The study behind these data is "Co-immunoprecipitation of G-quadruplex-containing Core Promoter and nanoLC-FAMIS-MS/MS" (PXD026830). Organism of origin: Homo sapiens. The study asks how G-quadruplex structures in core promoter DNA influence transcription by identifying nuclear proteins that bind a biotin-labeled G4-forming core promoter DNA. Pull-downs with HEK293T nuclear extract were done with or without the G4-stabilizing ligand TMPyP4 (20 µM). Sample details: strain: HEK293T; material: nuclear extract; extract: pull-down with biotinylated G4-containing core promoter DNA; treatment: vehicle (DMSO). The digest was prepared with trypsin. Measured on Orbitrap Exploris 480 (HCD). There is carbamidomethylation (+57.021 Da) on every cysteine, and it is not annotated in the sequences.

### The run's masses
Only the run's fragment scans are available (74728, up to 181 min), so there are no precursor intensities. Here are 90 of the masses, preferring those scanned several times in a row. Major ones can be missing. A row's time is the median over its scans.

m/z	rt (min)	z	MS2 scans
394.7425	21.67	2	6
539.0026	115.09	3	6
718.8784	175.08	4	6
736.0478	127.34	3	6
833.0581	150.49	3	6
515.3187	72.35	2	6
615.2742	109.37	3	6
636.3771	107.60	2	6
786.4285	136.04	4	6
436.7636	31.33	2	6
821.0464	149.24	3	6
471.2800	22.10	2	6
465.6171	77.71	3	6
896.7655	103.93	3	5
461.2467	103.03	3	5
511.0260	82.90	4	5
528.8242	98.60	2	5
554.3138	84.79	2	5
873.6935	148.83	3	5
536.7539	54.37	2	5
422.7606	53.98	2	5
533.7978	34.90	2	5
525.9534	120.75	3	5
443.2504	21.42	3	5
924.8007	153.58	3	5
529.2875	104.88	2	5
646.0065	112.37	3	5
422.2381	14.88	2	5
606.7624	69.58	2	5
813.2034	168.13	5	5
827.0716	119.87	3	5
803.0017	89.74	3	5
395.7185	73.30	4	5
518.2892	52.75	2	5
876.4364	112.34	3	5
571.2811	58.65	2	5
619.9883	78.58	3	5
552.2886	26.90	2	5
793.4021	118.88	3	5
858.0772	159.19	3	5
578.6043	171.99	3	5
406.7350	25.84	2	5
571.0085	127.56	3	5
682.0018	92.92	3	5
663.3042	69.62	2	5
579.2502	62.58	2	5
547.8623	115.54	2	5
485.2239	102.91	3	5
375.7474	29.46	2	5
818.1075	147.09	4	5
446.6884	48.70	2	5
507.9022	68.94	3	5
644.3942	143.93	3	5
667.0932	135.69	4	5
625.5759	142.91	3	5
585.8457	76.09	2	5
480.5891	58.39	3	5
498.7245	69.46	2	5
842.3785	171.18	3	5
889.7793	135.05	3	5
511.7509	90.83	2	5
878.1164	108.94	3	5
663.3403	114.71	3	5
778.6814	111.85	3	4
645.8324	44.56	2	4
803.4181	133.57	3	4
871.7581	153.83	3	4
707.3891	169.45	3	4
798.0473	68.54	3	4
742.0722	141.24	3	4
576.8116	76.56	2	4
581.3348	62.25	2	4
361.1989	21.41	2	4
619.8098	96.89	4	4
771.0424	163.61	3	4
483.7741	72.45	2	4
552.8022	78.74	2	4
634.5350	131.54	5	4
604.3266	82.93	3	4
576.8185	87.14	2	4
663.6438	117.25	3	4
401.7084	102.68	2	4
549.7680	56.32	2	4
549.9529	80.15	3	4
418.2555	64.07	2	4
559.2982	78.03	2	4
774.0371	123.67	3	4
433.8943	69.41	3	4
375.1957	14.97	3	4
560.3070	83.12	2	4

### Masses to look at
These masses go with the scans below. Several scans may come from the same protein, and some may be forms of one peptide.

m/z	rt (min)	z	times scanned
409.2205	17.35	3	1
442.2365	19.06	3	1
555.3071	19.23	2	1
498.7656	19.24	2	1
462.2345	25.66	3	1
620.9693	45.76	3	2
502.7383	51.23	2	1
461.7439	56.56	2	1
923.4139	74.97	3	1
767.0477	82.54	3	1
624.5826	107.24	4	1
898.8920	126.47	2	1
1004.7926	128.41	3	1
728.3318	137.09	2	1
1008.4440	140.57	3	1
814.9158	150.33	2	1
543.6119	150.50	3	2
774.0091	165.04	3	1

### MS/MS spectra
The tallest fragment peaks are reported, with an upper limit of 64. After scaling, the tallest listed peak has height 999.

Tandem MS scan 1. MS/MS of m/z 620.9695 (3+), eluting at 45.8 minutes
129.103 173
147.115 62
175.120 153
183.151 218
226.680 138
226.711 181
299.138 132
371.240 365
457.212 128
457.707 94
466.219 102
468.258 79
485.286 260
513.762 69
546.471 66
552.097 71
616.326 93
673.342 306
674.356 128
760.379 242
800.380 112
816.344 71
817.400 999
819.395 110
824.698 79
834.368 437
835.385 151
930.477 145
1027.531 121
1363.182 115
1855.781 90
Proposed peptide: GGTTMKEEPLGSGMNPVR
Chance of being right: 0.99
From: Transcription factor COE3 (EBF3, Q9H4W6)
Fragment annotation:
129.103 173 n/a
147.115 62 n/a
175.120 153 y1
183.151 218 n/a
226.680 138 n/a
226.711 181 n/a
299.138 132 b4-H2O
371.240 365 y3
457.212 128 b9-H2O++
457.707 94 b9-NH3++
466.219 102 b9++
468.258 79 y4-NH3
485.286 260 y4
513.762 69 n/a
546.471 66 n/a
552.097 71 n/a
616.326 93 y5
673.342 306 y6
674.356 128 n/a
760.379 242 y7
800.380 112 y8-NH3
816.344 71 b8-H2O
817.400 999 y8
819.395 110 n/a
824.698 79 n/a
834.368 437 b8
835.385 151 b17-NH3++
930.477 145 y9
1027.531 121 y10
1363.182 115 n/a
1855.781 90 n/a

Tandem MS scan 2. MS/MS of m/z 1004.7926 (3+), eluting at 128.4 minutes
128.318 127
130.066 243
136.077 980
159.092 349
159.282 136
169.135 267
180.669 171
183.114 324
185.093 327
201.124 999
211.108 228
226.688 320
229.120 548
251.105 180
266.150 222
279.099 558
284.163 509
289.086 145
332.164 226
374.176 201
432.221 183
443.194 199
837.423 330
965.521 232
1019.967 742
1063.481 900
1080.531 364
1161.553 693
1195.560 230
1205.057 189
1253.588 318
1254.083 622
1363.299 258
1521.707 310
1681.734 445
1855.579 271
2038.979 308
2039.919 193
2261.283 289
Proposed peptide: EVYDPSPVSPFICYYDDKYEIQER
Chance of being right: 0.99
From: Zinc finger CCHC domain-containing protein 7 (ZCCHC7, Q8N3Z6)
Fragment annotation:
128.318 127 n/a
130.066 243 n/a
136.077 980 imm. Y
159.092 349 n/a
159.282 136 n/a
169.135 267 n/a
180.669 171 n/a
183.114 324 n/a
185.093 327 int PS
201.124 999 a2
211.108 228 b2-H2O
226.688 320 n/a
229.120 548 b2
251.105 180 int YD-CO
266.150 222 int SPV-H2O
279.099 558 int YD
284.163 509 int SPV
289.086 145 n/a
332.164 226 int SPF
374.176 201 b3-H2O
432.221 183 y3
443.194 199 n/a
837.423 330 y6
965.521 232 y7
1019.967 742 y15++
1063.481 900 y16++
1080.531 364 y8
1161.553 693 y18++
1195.560 230 y9
1205.057 189 y19++
1253.588 318 y20++
1254.083 622 y20++ iso1
1363.299 258 n/a
1521.707 310 y11
1681.734 445 y12
1855.579 271 n/a
2038.979 308 n/a
2039.919 193 n/a
2261.283 289 n/a

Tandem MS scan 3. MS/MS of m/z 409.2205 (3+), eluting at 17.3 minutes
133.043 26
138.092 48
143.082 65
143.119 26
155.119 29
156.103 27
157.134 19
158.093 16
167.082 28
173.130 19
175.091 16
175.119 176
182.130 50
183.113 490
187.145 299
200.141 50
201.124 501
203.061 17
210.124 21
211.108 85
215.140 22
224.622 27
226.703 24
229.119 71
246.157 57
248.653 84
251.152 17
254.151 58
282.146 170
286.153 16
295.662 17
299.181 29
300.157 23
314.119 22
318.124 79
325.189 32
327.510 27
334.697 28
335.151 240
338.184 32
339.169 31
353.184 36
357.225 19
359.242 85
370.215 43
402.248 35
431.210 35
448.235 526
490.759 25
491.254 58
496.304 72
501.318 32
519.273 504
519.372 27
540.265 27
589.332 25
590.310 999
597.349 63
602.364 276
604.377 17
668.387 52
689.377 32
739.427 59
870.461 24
Proposed peptide: QVQMAATHIAR
Chance of being right: 0.99
From: Transcription initiation factor IIB (GTF2B, Q00403)
Fragment annotation:
133.043 26 n/a
138.092 48 n/a
143.082 65 n/a
143.119 26 n/a
155.119 29 n/a
156.103 27 n/a
157.134 19 n/a
158.093 16 y1-NH3
167.082 28 n/a
173.130 19 n/a
175.091 16 n/a
175.119 176 y1
182.130 50 n/a
183.113 490 n/a
187.145 299 n/a
200.141 50 a2
201.124 501 n/a
203.061 17 n/a
210.124 21 b2-H2O
211.108 85 b2-NH3
215.140 22 n/a
224.622 27 n/a
226.703 24 n/a
229.119 71 n/a
246.157 57 y2
248.653 84 y4++
251.152 17 n/a
254.151 58 n/a
282.146 170 n/a
286.153 16 n/a
295.662 17 n/a
299.181 29 y5++
300.157 23 n/a
314.119 22 n/a
318.124 79 n/a
325.189 32 n/a
327.510 27 n/a
334.697 28 y6++
335.151 240 n/a
338.184 32 b3-H2O
339.169 31 b3-NH3
353.184 36 n/a
357.225 19 n/a
359.242 85 y3
370.215 43 y7++
402.248 35 n/a
431.210 35 n/a
448.235 526 n/a
490.759 25 b9++
491.254 58 y9-NH3++
496.304 72 y4
501.318 32 n/a
519.273 504 n/a
519.372 27 n/a
540.265 27 b5-H2O
589.332 25 n/a
590.310 999 n/a
597.349 63 y5
602.364 276 n/a
604.377 17 n/a
668.387 52 y6
689.377 32 n/a
739.427 59 y7
870.461 24 y8
Looks chimeric with: EVAALCR (2+), giving b2 229.119, b3 300.157, y2 335.151, y3 448.235, y4 519.273, y5 590.310, y6 689.377

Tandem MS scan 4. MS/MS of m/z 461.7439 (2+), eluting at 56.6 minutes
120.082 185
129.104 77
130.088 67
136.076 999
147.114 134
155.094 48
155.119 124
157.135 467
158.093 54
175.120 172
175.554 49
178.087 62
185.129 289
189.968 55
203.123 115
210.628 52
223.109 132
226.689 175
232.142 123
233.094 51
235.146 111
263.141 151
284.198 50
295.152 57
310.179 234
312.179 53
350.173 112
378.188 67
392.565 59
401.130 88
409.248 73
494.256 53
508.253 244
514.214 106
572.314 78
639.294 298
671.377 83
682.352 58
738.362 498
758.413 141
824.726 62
Proposed peptide: AIVMFEGR
Chance of being right: 0.99
From: Histone-lysine N-methyltransferase, H3 lysine-36 specific (NSD1, Q96L73)
Fragment annotation:
120.082 185 imm. F
129.104 77 n/a
130.088 67 n/a
136.076 999 n/a
147.114 134 n/a
155.094 48 n/a
155.119 124 n/a
157.135 467 a2
158.093 54 y1-NH3
175.120 172 y1
175.554 49 n/a
178.087 62 n/a
185.129 289 b2
189.968 55 n/a
203.123 115 n/a
210.628 52 n/a
223.109 132 n/a
226.689 175 n/a
232.142 123 y2
233.094 51 n/a
235.146 111 n/a
263.141 151 n/a
284.198 50 b3
295.152 57 n/a
310.179 234 n/a
312.179 53 n/a
350.173 112 n/a
378.188 67 int VMF
392.565 59 n/a
401.130 88 n/a
409.248 73 n/a
494.256 53 n/a
508.253 244 y4
514.214 106 n/a
572.314 78 n/a
639.294 298 y5
671.377 83 n/a
682.352 58 n/a
738.362 498 y6
758.413 141 n/a
824.726 62 n/a

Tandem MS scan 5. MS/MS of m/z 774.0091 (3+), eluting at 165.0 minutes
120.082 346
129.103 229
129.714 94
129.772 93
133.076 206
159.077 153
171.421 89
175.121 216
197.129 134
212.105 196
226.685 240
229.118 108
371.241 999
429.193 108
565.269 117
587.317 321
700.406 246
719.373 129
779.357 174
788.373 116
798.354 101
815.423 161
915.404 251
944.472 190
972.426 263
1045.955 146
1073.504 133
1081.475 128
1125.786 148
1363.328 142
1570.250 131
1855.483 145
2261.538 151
Proposed peptide: ASAFNSWFENAEEDLTDPVR with a sodium ion in place of a proton (+21.982 Da) (unlocalised)
Chance of being right: 0.90
From: Spectrin alpha chain, non-erythrocytic 1 (SPTAN1, Q13813)
Fragment annotation:
120.082 346 imm. F
129.103 229 n/a
129.714 94 n/a
129.772 93 n/a
133.076 206 n/a
159.077 153 b2
171.421 89 n/a
175.121 216 y1
197.129 134 int PV
212.105 196 b3-H2O
226.685 240 n/a
229.118 108 int DL
371.241 999 y3
429.193 108 n/a
565.269 117 n/a
587.317 321 y5
700.406 246 y6
719.373 129 n/a
779.357 174 n/a
788.373 116 n/a
798.354 101 n/a
815.423 161 y7
915.404 251 y15++
944.472 190 y8
972.426 263 y16++
1045.955 146 y17++
1073.504 133 y9
1081.475 128 y18++
1125.786 148 n/a
1363.328 142 n/a
1570.250 131 n/a
1855.483 145 n/a
2261.538 151 n/a

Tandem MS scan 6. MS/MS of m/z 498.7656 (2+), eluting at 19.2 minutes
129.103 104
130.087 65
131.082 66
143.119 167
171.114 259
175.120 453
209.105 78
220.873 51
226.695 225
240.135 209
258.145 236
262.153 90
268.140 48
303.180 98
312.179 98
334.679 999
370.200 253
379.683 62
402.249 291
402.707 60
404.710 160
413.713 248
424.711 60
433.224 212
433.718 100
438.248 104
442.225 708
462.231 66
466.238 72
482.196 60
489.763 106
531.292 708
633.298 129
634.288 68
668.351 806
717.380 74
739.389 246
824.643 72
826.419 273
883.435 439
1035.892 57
Proposed peptide: LGSAHEVQR
Chance of being right: 0.99
From: Spectrin alpha chain, non-erythrocytic 1 (SPTAN1, Q13813)
Fragment annotation:
129.103 104 n/a
130.087 65 n/a
131.082 66 n/a
143.119 167 a2
171.114 259 b2
175.120 453 y1
209.105 78 int AH
220.873 51 n/a
226.695 225 n/a
240.135 209 b3-H2O
258.145 236 b3
262.153 90 n/a
268.140 48 n/a
303.180 98 y2
312.179 98 n/a
334.679 999 y5++
370.200 253 y6++
379.683 62 n/a
402.249 291 y3
402.707 60 b8-H2O++
404.710 160 y7-H2O++
413.713 248 y7++
424.711 60 n/a
433.224 212 y8-H2O++
433.718 100 n/a
438.248 104 a5
442.225 708 y8++
462.231 66 n/a
466.238 72 b5
482.196 60 n/a
489.763 106 precursor-H2O++
531.292 708 y4
633.298 129 n/a
634.288 68 n/a
668.351 806 y5
717.380 74 n/a
739.389 246 y6
824.643 72 n/a
826.419 273 y7
883.435 439 y8
1035.892 57 n/a

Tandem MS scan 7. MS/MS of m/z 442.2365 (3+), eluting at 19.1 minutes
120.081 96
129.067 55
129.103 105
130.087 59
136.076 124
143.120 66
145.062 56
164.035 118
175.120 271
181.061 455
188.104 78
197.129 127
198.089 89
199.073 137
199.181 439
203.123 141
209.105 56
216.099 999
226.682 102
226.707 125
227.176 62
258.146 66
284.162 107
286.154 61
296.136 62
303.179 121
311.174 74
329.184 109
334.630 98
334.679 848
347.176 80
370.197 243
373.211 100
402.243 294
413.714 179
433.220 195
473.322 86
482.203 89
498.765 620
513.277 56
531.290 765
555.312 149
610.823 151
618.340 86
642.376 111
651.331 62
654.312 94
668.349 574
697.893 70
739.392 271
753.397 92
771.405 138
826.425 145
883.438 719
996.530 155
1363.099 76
Against scan 6, the neutral mass is about 328.17 Da heavier. The peaks in common include scan 6's y4, y5, y5++, y6, y6++, y7, y7++ and y8.
Proposed peptide: SQLLGSAHEVQR
Chance of being right: 0.99
From: Spectrin alpha chain, non-erythrocytic 1 (SPTAN1, Q13813)
Fragment annotation:
120.081 96 n/a
129.067 55 n/a
129.103 105 n/a
130.087 59 n/a
136.076 124 n/a
143.120 66 n/a
145.062 56 int GS
164.035 118 n/a
175.120 271 y1
181.061 455 n/a
188.104 78 a2
197.129 127 n/a
198.089 89 b2-H2O
199.073 137 b2-NH3
199.181 439 int LL-CO
203.123 141 n/a
209.105 56 int AH
216.099 999 b2
226.682 102 n/a
226.707 125 n/a
227.176 62 int LL
258.146 66 int LGS
284.162 107 n/a
286.154 61 y2-NH3
296.136 62 int SAH
303.179 121 y2
311.174 74 b3-H2O
329.184 109 b3
334.630 98 n/a
334.679 848 y5++
347.176 80 n/a
370.197 243 y6++
373.211 100 n/a
402.243 294 y3
413.714 179 y7++
433.220 195 y8-H2O++
473.322 86 n/a
482.203 89 n/a
498.765 620 y9++
513.277 56 y4-H2O
531.290 765 y4
555.312 149 y10++
610.823 151 y11-NH3++
618.340 86 n/a
642.376 111 n/a
651.331 62 y5-NH3
654.312 94 n/a
668.349 574 y5
697.893 70 n/a
739.392 271 y6
753.397 92 n/a
771.405 138 n/a
826.425 145 y7
883.438 719 y8
996.530 155 y9
1363.099 76 n/a

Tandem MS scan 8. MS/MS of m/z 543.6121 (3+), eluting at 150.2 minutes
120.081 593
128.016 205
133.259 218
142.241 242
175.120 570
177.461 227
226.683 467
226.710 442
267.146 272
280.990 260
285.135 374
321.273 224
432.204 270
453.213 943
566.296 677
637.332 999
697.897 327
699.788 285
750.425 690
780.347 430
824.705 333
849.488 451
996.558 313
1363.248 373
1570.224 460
Proposed peptide: SNFFHFVLALYDR
Chance of being right: 0.99
From: Transcription factor COE3 (EBF3, Q9H4W6) (or a close relative)
Fragment annotation:
120.081 593 imm. F
128.016 205 n/a
133.259 218 n/a
142.241 242 n/a
175.120 570 y1
177.461 227 n/a
226.683 467 n/a
226.710 442 n/a
267.146 272 n/a
280.990 260 n/a
285.135 374 int FH
321.273 224 n/a
432.204 270 int FFH
453.213 943 y3
566.296 677 y4
637.332 999 y5
697.897 327 n/a
699.788 285 n/a
750.425 690 y6
780.347 430 b6
824.705 333 n/a
849.488 451 y7
996.558 313 y8
1363.248 373 n/a
1570.224 460 n/a

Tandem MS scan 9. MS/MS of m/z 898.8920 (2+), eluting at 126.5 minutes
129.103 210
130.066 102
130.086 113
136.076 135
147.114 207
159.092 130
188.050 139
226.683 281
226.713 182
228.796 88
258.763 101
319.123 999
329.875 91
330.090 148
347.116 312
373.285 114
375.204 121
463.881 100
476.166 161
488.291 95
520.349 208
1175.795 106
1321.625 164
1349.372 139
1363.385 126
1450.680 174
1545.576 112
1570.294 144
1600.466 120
Proposed peptide: CWEDDDNDNLFLIK
Chance of being right: 0.90
From: Zinc finger CCHC domain-containing protein 7 (ZCCHC7, Q8N3Z6)
Fragment annotation:
129.103 210 y1-H2O
130.066 102 n/a
130.086 113 y1-NH3
136.076 135 n/a
147.114 207 y1
159.092 130 imm. W
188.050 139 n/a
226.683 281 n/a
226.713 182 n/a
228.796 88 n/a
258.763 101 n/a
319.123 999 a2
329.875 91 n/a
330.090 148 n/a
347.116 312 b2
373.285 114 y3
375.204 121 int NLF
463.881 100 n/a
476.166 161 b3
488.291 95 int NLFL
520.349 208 y4
1175.795 106 n/a
1321.625 164 y11
1349.372 139 n/a
1363.385 126 n/a
1450.680 174 y12
1545.576 112 n/a
1570.294 144 n/a
1600.466 120 n/a

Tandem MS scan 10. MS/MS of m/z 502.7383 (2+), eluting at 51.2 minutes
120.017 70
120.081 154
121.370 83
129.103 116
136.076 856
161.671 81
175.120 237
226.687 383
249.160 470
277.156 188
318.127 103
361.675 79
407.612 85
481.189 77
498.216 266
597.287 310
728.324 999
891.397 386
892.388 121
Proposed peptide: IYMVYCR
Chance of being right: 0.99
From: PHD finger protein 6 (PHF6, Q8IWS0)
Fragment annotation:
120.017 70 n/a
120.081 154 n/a
121.370 83 n/a
129.103 116 n/a
136.076 856 imm. Y
161.671 81 n/a
175.120 237 y1
226.687 383 n/a
249.160 470 a2
277.156 188 b2
318.127 103 y2-NH3
361.675 79 n/a
407.612 85 n/a
481.189 77 y3-NH3
498.216 266 y3
597.287 310 y4
728.324 999 y5
891.397 386 y6
892.388 121 n/a

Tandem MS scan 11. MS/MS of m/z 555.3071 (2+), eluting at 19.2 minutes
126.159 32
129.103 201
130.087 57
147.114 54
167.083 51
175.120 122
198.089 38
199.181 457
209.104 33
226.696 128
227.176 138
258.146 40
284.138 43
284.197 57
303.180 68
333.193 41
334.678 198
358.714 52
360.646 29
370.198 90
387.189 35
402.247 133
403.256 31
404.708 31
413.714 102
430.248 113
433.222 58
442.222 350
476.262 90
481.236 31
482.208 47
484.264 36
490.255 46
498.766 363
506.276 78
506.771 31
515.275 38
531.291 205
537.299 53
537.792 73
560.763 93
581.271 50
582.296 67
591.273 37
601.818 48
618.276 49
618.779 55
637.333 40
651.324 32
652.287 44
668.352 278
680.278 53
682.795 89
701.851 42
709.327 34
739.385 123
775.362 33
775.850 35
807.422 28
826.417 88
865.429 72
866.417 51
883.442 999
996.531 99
Compared with scan 6, this peptide measures about 113.08 Da heavier. Recurring here: scan 6's y5, y5++, y6, y6++, y7, y7++, y8 and y8++. Shifted by that mass: scan 6's b2 to 284.197 (b3 here).
Proposed peptide: LLGSAHEVQR
Chance of being right: 0.99
From: Spectrin alpha chain, non-erythrocytic 1 (SPTAN1, Q13813)
Fragment annotation:
126.159 32 n/a
129.103 201 n/a
130.087 57 n/a
147.114 54 n/a
167.083 51 n/a
175.120 122 y1
198.089 38 n/a
199.181 457 a2
209.104 33 int AH
226.696 128 n/a
227.176 138 b2
258.146 40 int LGS
284.138 43 n/a
284.197 57 b3
303.180 68 y2
333.193 41 n/a
334.678 198 y5++
358.714 52 n/a
360.646 29 n/a
370.198 90 y6++
387.189 35 n/a
402.247 133 y3
403.256 31 n/a
404.708 31 y7-H2O++
413.714 102 y7++
430.248 113 n/a
433.222 58 y8-H2O++
442.222 350 y8++
476.262 90 n/a
481.236 31 n/a
482.208 47 n/a
484.264 36 n/a
490.255 46 y9-NH3++
498.766 363 y9++
506.276 78 n/a
506.771 31 n/a
515.275 38 n/a
531.291 205 y4
537.299 53 n/a
537.792 73 n/a
560.763 93 n/a
581.271 50 n/a
582.296 67 n/a
591.273 37 n/a
601.818 48 n/a
618.276 49 n/a
618.779 55 n/a
637.333 40 n/a
651.324 32 y5-NH3
652.287 44 n/a
668.352 278 y5
680.278 53 n/a
682.795 89 n/a
701.851 42 n/a
709.327 34 n/a
739.385 123 y6
775.362 33 n/a
775.850 35 n/a
807.422 28 n/a
826.417 88 y7
865.429 72 y8-H2O
866.417 51 y8-NH3
883.442 999 y8
996.531 99 y9

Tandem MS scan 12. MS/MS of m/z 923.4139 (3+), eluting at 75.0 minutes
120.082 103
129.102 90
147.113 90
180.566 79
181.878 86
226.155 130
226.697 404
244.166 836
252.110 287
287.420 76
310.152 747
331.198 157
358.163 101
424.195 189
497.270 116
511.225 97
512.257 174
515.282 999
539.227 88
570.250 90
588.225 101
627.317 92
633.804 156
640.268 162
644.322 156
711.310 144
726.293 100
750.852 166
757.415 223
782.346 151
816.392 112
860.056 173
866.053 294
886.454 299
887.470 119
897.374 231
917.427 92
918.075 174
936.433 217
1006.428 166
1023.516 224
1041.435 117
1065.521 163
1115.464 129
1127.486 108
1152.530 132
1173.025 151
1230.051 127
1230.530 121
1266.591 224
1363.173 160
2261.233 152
Proposed peptide: TAHNSEAADLEESFNEHELEPSSPK
Chance of being right: 0.99
From: a variant or close relative of PHD finger protein 6 (PHF6, Q8IWS0)
Fragment annotation:
120.082 103 imm. F
129.102 90 y1-H2O
147.113 90 y1
180.566 79 n/a
181.878 86 n/a
226.155 130 y2-H2O
226.697 404 n/a
244.166 836 y2
252.110 287 int HN
287.420 76 n/a
310.152 747 b3
331.198 157 y3
358.163 101 int DLE
424.195 189 b4
497.270 116 y5-H2O
511.225 97 b5
512.257 174 y9++
515.282 999 y5
539.227 88 n/a
570.250 90 b11++
588.225 101 n/a
627.317 92 n/a
633.804 156 y11++
640.268 162 b6
644.322 156 y6
711.310 144 b7
726.293 100 n/a
750.852 166 y13++
757.415 223 y7
782.346 151 b8
816.392 112 n/a
860.056 173 n/a
866.053 294 y23+++
886.454 299 y8
887.470 119 n/a
897.374 231 b9
917.427 92 precursor-H2O+++
918.075 174 n/a
936.433 217 y16++
1006.428 166 b18++
1023.516 224 y9
1041.435 117 n/a
1065.521 163 n/a
1115.464 129 n/a
1127.486 108 b20++
1152.530 132 n/a
1173.025 151 y21++
1230.051 127 y22++
1230.530 121 n/a
1266.591 224 y11
1363.173 160 n/a
2261.233 152 n/a

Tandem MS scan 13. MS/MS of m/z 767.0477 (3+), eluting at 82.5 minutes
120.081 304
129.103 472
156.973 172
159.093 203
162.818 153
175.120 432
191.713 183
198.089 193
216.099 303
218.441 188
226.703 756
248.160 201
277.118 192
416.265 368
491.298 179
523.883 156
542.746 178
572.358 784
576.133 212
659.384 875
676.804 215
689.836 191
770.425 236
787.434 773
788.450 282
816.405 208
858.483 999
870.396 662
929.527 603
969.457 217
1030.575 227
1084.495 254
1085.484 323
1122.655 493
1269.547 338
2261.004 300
Proposed peptide: SWMHTAGVVDANTAAQSGVGLAR
Chance of being right: 0.99
From: Transcription factor COE3 (EBF3, Q9H4W6)
Fragment annotation:
120.081 304 n/a
129.103 472 n/a
156.973 172 n/a
159.093 203 imm. W
162.818 153 n/a
175.120 432 y1
191.713 183 n/a
198.089 193 int NT-H2O
216.099 303 int NT
218.441 188 n/a
226.703 756 n/a
248.160 201 n/a
277.118 192 n/a
416.265 368 y4
491.298 179 n/a
523.883 156 n/a
542.746 178 b10++
572.358 784 y6
576.133 212 n/a
659.384 875 y7
676.804 215 b13-H2O++
689.836 191 n/a
770.425 236 y8-NH3
787.434 773 y8
788.450 282 n/a
816.405 208 n/a
858.483 999 y9
870.396 662 b8
929.527 603 y10
969.457 217 b9
1030.575 227 y11
1084.495 254 b10
1085.484 323 n/a
1122.655 493 n/a
1269.547 338 b12
2261.004 300 n/a

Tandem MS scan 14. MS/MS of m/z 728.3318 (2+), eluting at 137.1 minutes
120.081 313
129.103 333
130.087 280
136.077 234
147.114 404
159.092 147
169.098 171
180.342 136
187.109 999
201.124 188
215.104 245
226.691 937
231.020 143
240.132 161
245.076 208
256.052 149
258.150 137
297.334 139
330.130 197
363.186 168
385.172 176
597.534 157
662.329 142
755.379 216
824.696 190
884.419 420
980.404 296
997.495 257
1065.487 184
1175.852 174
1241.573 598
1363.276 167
Proposed peptide: DVDEIEAWISEK + a sodium ion in place of a proton (+21.982 Da) (site open)
Chance of being right: 0.90
From: Spectrin alpha chain, non-erythrocytic 1 (SPTAN1, Q13813)
Fragment annotation:
120.081 313 n/a
129.103 333 y1-H2O
130.087 280 y1-NH3
136.077 234 n/a
147.114 404 y1
159.092 147 imm. W
169.098 171 n/a
180.342 136 n/a
187.109 999 a2
201.124 188 int IS
215.104 245 b2
226.691 937 n/a
231.020 143 n/a
240.132 161 n/a
245.076 208 n/a
256.052 149 n/a
258.150 137 n/a
297.334 139 n/a
330.130 197 b3
363.186 168 n/a
385.172 176 y3
597.534 157 n/a
662.329 142 n/a
755.379 216 y6
824.696 190 n/a
884.419 420 y7
980.404 296 n/a
997.495 257 y8
1065.487 184 n/a
1175.852 174 n/a
1241.573 598 y10
1363.276 167 n/a

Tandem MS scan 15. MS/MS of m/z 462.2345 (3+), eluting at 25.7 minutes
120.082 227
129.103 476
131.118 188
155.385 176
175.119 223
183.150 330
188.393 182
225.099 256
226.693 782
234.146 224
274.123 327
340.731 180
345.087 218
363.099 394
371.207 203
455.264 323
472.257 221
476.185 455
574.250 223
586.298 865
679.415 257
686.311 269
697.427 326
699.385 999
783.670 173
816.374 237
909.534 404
Proposed peptide: ICSDPLINTHSK
Chance of being right: 0.99
From: Histone-lysine N-methyltransferase, H3 lysine-36 specific (NSD1, Q96L73)
Fragment annotation:
120.082 227 n/a
129.103 476 y1-H2O
131.118 188 n/a
155.385 176 n/a
175.119 223 n/a
183.150 330 n/a
188.393 182 n/a
225.099 256 int HS
226.693 782 n/a
234.146 224 y2
274.123 327 b2
340.731 180 n/a
345.087 218 int CSD-H2O
363.099 394 int CSD
371.207 203 y3
455.264 323 y8++
472.257 221 y4
476.185 455 b4
574.250 223 n/a
586.298 865 y5
679.415 257 n/a
686.311 269 n/a
697.427 326 n/a
699.385 999 y6
783.670 173 n/a
816.374 237 n/a
909.534 404 n/a

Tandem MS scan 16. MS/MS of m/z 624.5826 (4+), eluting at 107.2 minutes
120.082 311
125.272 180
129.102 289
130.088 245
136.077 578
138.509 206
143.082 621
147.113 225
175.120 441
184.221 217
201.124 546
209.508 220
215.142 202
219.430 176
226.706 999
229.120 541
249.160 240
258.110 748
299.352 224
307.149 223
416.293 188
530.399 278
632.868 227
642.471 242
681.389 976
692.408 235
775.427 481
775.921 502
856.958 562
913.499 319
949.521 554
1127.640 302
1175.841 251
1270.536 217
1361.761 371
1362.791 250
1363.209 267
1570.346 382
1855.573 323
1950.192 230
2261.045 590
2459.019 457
Proposed peptide: AADLVEALYGMPHNNQEIILKR
Chance of being right: 0.99
From: Transcription factor COE3 (EBF3, Q9H4W6) (or a close relative)
Fragment annotation:
120.082 311 n/a
125.272 180 n/a
129.102 289 n/a
130.088 245 n/a
136.077 578 imm. Y
138.509 206 n/a
143.082 621 b2
147.113 225 n/a
175.120 441 y1
184.221 217 n/a
201.124 546 n/a
209.508 220 n/a
215.142 202 n/a
219.430 176 n/a
226.706 999 n/a
229.120 541 n/a
249.160 240 n/a
258.110 748 b3
299.352 224 n/a
307.149 223 n/a
416.293 188 y3
530.399 278 n/a
632.868 227 y10++
642.471 242 y5
681.389 976 y11++
692.408 235 n/a
775.427 481 y13++
775.921 502 n/a
856.958 562 y14++
913.499 319 y15++
949.521 554 n/a
1127.640 302 y9
1175.841 251 n/a
1270.536 217 n/a
1361.761 371 y11
1362.791 250 n/a
1363.209 267 n/a
1570.346 382 n/a
1855.573 323 n/a
1950.192 230 n/a
2261.045 590 n/a
2459.019 457 n/a

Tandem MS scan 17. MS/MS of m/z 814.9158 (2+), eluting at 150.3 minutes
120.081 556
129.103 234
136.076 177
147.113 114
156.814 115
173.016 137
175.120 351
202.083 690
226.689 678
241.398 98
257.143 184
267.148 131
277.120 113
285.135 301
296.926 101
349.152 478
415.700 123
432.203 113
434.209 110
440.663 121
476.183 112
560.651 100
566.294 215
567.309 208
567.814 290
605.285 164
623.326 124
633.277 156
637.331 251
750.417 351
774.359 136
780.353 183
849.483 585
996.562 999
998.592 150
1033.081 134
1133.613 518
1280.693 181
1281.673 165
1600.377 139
Same neutral mass as scan 8, at another charge and at about the same time. Shared peaks include scan 8's b6, y1, y4, y5, y6, y7 and y8.
Proposed peptide: SNFFHFVLALYDR
Chance of being right: 0.99
From: Transcription factor COE3 (EBF3, Q9H4W6) (or a close relative)
Fragment annotation:
120.081 556 imm. F
129.103 234 n/a
136.076 177 imm. Y
147.113 114 n/a
156.814 115 n/a
173.016 137 n/a
175.120 351 y1
202.083 690 b2
226.689 678 n/a
241.398 98 n/a
257.143 184 int FH-CO
267.148 131 n/a
277.120 113 n/a
285.135 301 int FH
296.926 101 n/a
349.152 478 b3
415.700 123 n/a
432.203 113 int FFH
434.209 110 n/a
440.663 121 n/a
476.183 112 n/a
560.651 100 n/a
566.294 215 y4
567.309 208 y9++
567.814 290 y9++ iso1
605.285 164 a5
623.326 124 n/a
633.277 156 b5
637.331 251 y5
750.417 351 y6
774.359 136 n/a
780.353 183 b6
849.483 585 y7
996.562 999 y8
998.592 150 n/a
1033.081 134 n/a
1133.613 518 y9
1280.693 181 y10
1281.673 165 n/a
1600.377 139 n/a

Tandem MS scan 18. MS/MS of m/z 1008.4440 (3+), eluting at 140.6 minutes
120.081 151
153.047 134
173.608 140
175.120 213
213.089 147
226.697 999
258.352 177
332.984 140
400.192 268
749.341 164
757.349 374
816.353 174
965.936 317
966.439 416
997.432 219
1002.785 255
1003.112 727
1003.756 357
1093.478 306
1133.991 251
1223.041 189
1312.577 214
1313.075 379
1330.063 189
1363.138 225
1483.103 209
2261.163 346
Proposed peptide: RQDLEDSLQAQQYFADANEAESWMR, carrying a sodium ion in place of a proton (+21.982 Da) at an undetermined site
Chance of being right: 0.40
Other possibilities: other, 0.60
From: Spectrin alpha chain, non-erythrocytic 1 (SPTAN1, Q13813), if the peptide is right
Fragment annotation:
120.081 151 imm. F
153.047 134 n/a
173.608 140 n/a
175.120 213 y1
213.089 147 n/a
226.697 999 n/a
258.352 177 n/a
332.984 140 n/a
400.192 268 b3
749.341 164 n/a
757.349 374 b6
816.353 174 n/a
965.936 317 b16++
966.439 416 b16++ iso1
997.432 219 n/a
1002.785 255 n/a
1003.112 727 n/a
1003.756 357 n/a
1093.478 306 y9
1133.991 251 y19++
1223.041 189 b21++
1312.577 214 y22++
1313.075 379 y22++ iso1
1330.063 189 n/a
1363.138 225 n/a
1483.103 209 n/a
2261.163 346 n/a

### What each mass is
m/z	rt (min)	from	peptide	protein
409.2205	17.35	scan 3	QVQMAATHIAR	GTF2B
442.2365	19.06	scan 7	SQLLGSAHEVQR	SPTAN1
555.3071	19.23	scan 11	LLGSAHEVQR	SPTAN1
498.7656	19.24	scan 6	LGSAHEVQR	SPTAN1
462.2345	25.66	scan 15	ICSDPLINTHSK	NSD1
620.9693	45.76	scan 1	GGTTMKEEPLGSGMNPVR	EBF3
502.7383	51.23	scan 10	IYMVYCR	PHF6
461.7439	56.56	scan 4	AIVMFEGR	NSD1
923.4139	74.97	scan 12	TAHNSEAADLEESFNEHELEPSSPK	a variant or close relative of PHF6
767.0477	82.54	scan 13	SWMHTAGVVDANTAAQSGVGLAR	EBF3
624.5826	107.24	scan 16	AADLVEALYGMPHNNQEIILKR	EBF3 (or a close relative)
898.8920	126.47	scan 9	CWEDDDNDNLFLIK	ZCCHC7
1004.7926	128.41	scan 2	EVYDPSPVSPFICYYDDKYEIQER	ZCCHC7
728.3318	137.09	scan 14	DVDEIEAWISEK with a sodium ion in place of a proton (+21.982 Da); the site is not settled	SPTAN1
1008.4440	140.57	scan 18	RQDLEDSLQAQQYFADANEAESWMR, carrying a sodium ion in place of a proton (+21.982 Da) at an undetermined site (only a guess)	SPTAN1, if the peptide is right
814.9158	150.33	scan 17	SNFFHFVLALYDR	EBF3 (or a close relative)
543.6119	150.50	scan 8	SNFFHFVLALYDR	EBF3 (or a close relative)
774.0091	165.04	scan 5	ASAFNSWFENAEEDLTDPVR and a sodium ion in place of a proton (+21.982 Da), position not fixed by the fragments	SPTAN1

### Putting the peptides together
- Scans 1, 8, 13, 16 and 17: 4 peptides of Transcription factor COE3 (EBF3, Q9H4W6). These scans cover residues 11-51, 65-77 and 383-404 of its 596 residues. 2 of the peptides could also come from a close relative.
- Scans 2 and 9: 2 peptides of Zinc finger CCHC domain-containing protein 7 (ZCCHC7, Q8N3Z6). These scans cover residues 367-390 and 524-537 of its 543 residues.
- Scans 4 and 15: 2 peptides of Histone-lysine N-methyltransferase, H3 lysine-36 specific (NSD1, Q96L73). These scans cover residues 341-352 and 382-389 of its 2696 residues.
- Scans 5, 6, 7, 11 and 14: 5 peptides of Spectrin alpha chain, non-erythrocytic 1 (SPTAN1, Q13813). These scans cover residues 1226-1237, 1559-1570 and 2100-2119 of its 2472 residues. Scan 18 may belong here too.
- Scans 10 and 12: 2 peptides of PHD finger protein 6 (PHF6, Q8IWS0) or of its close relatives.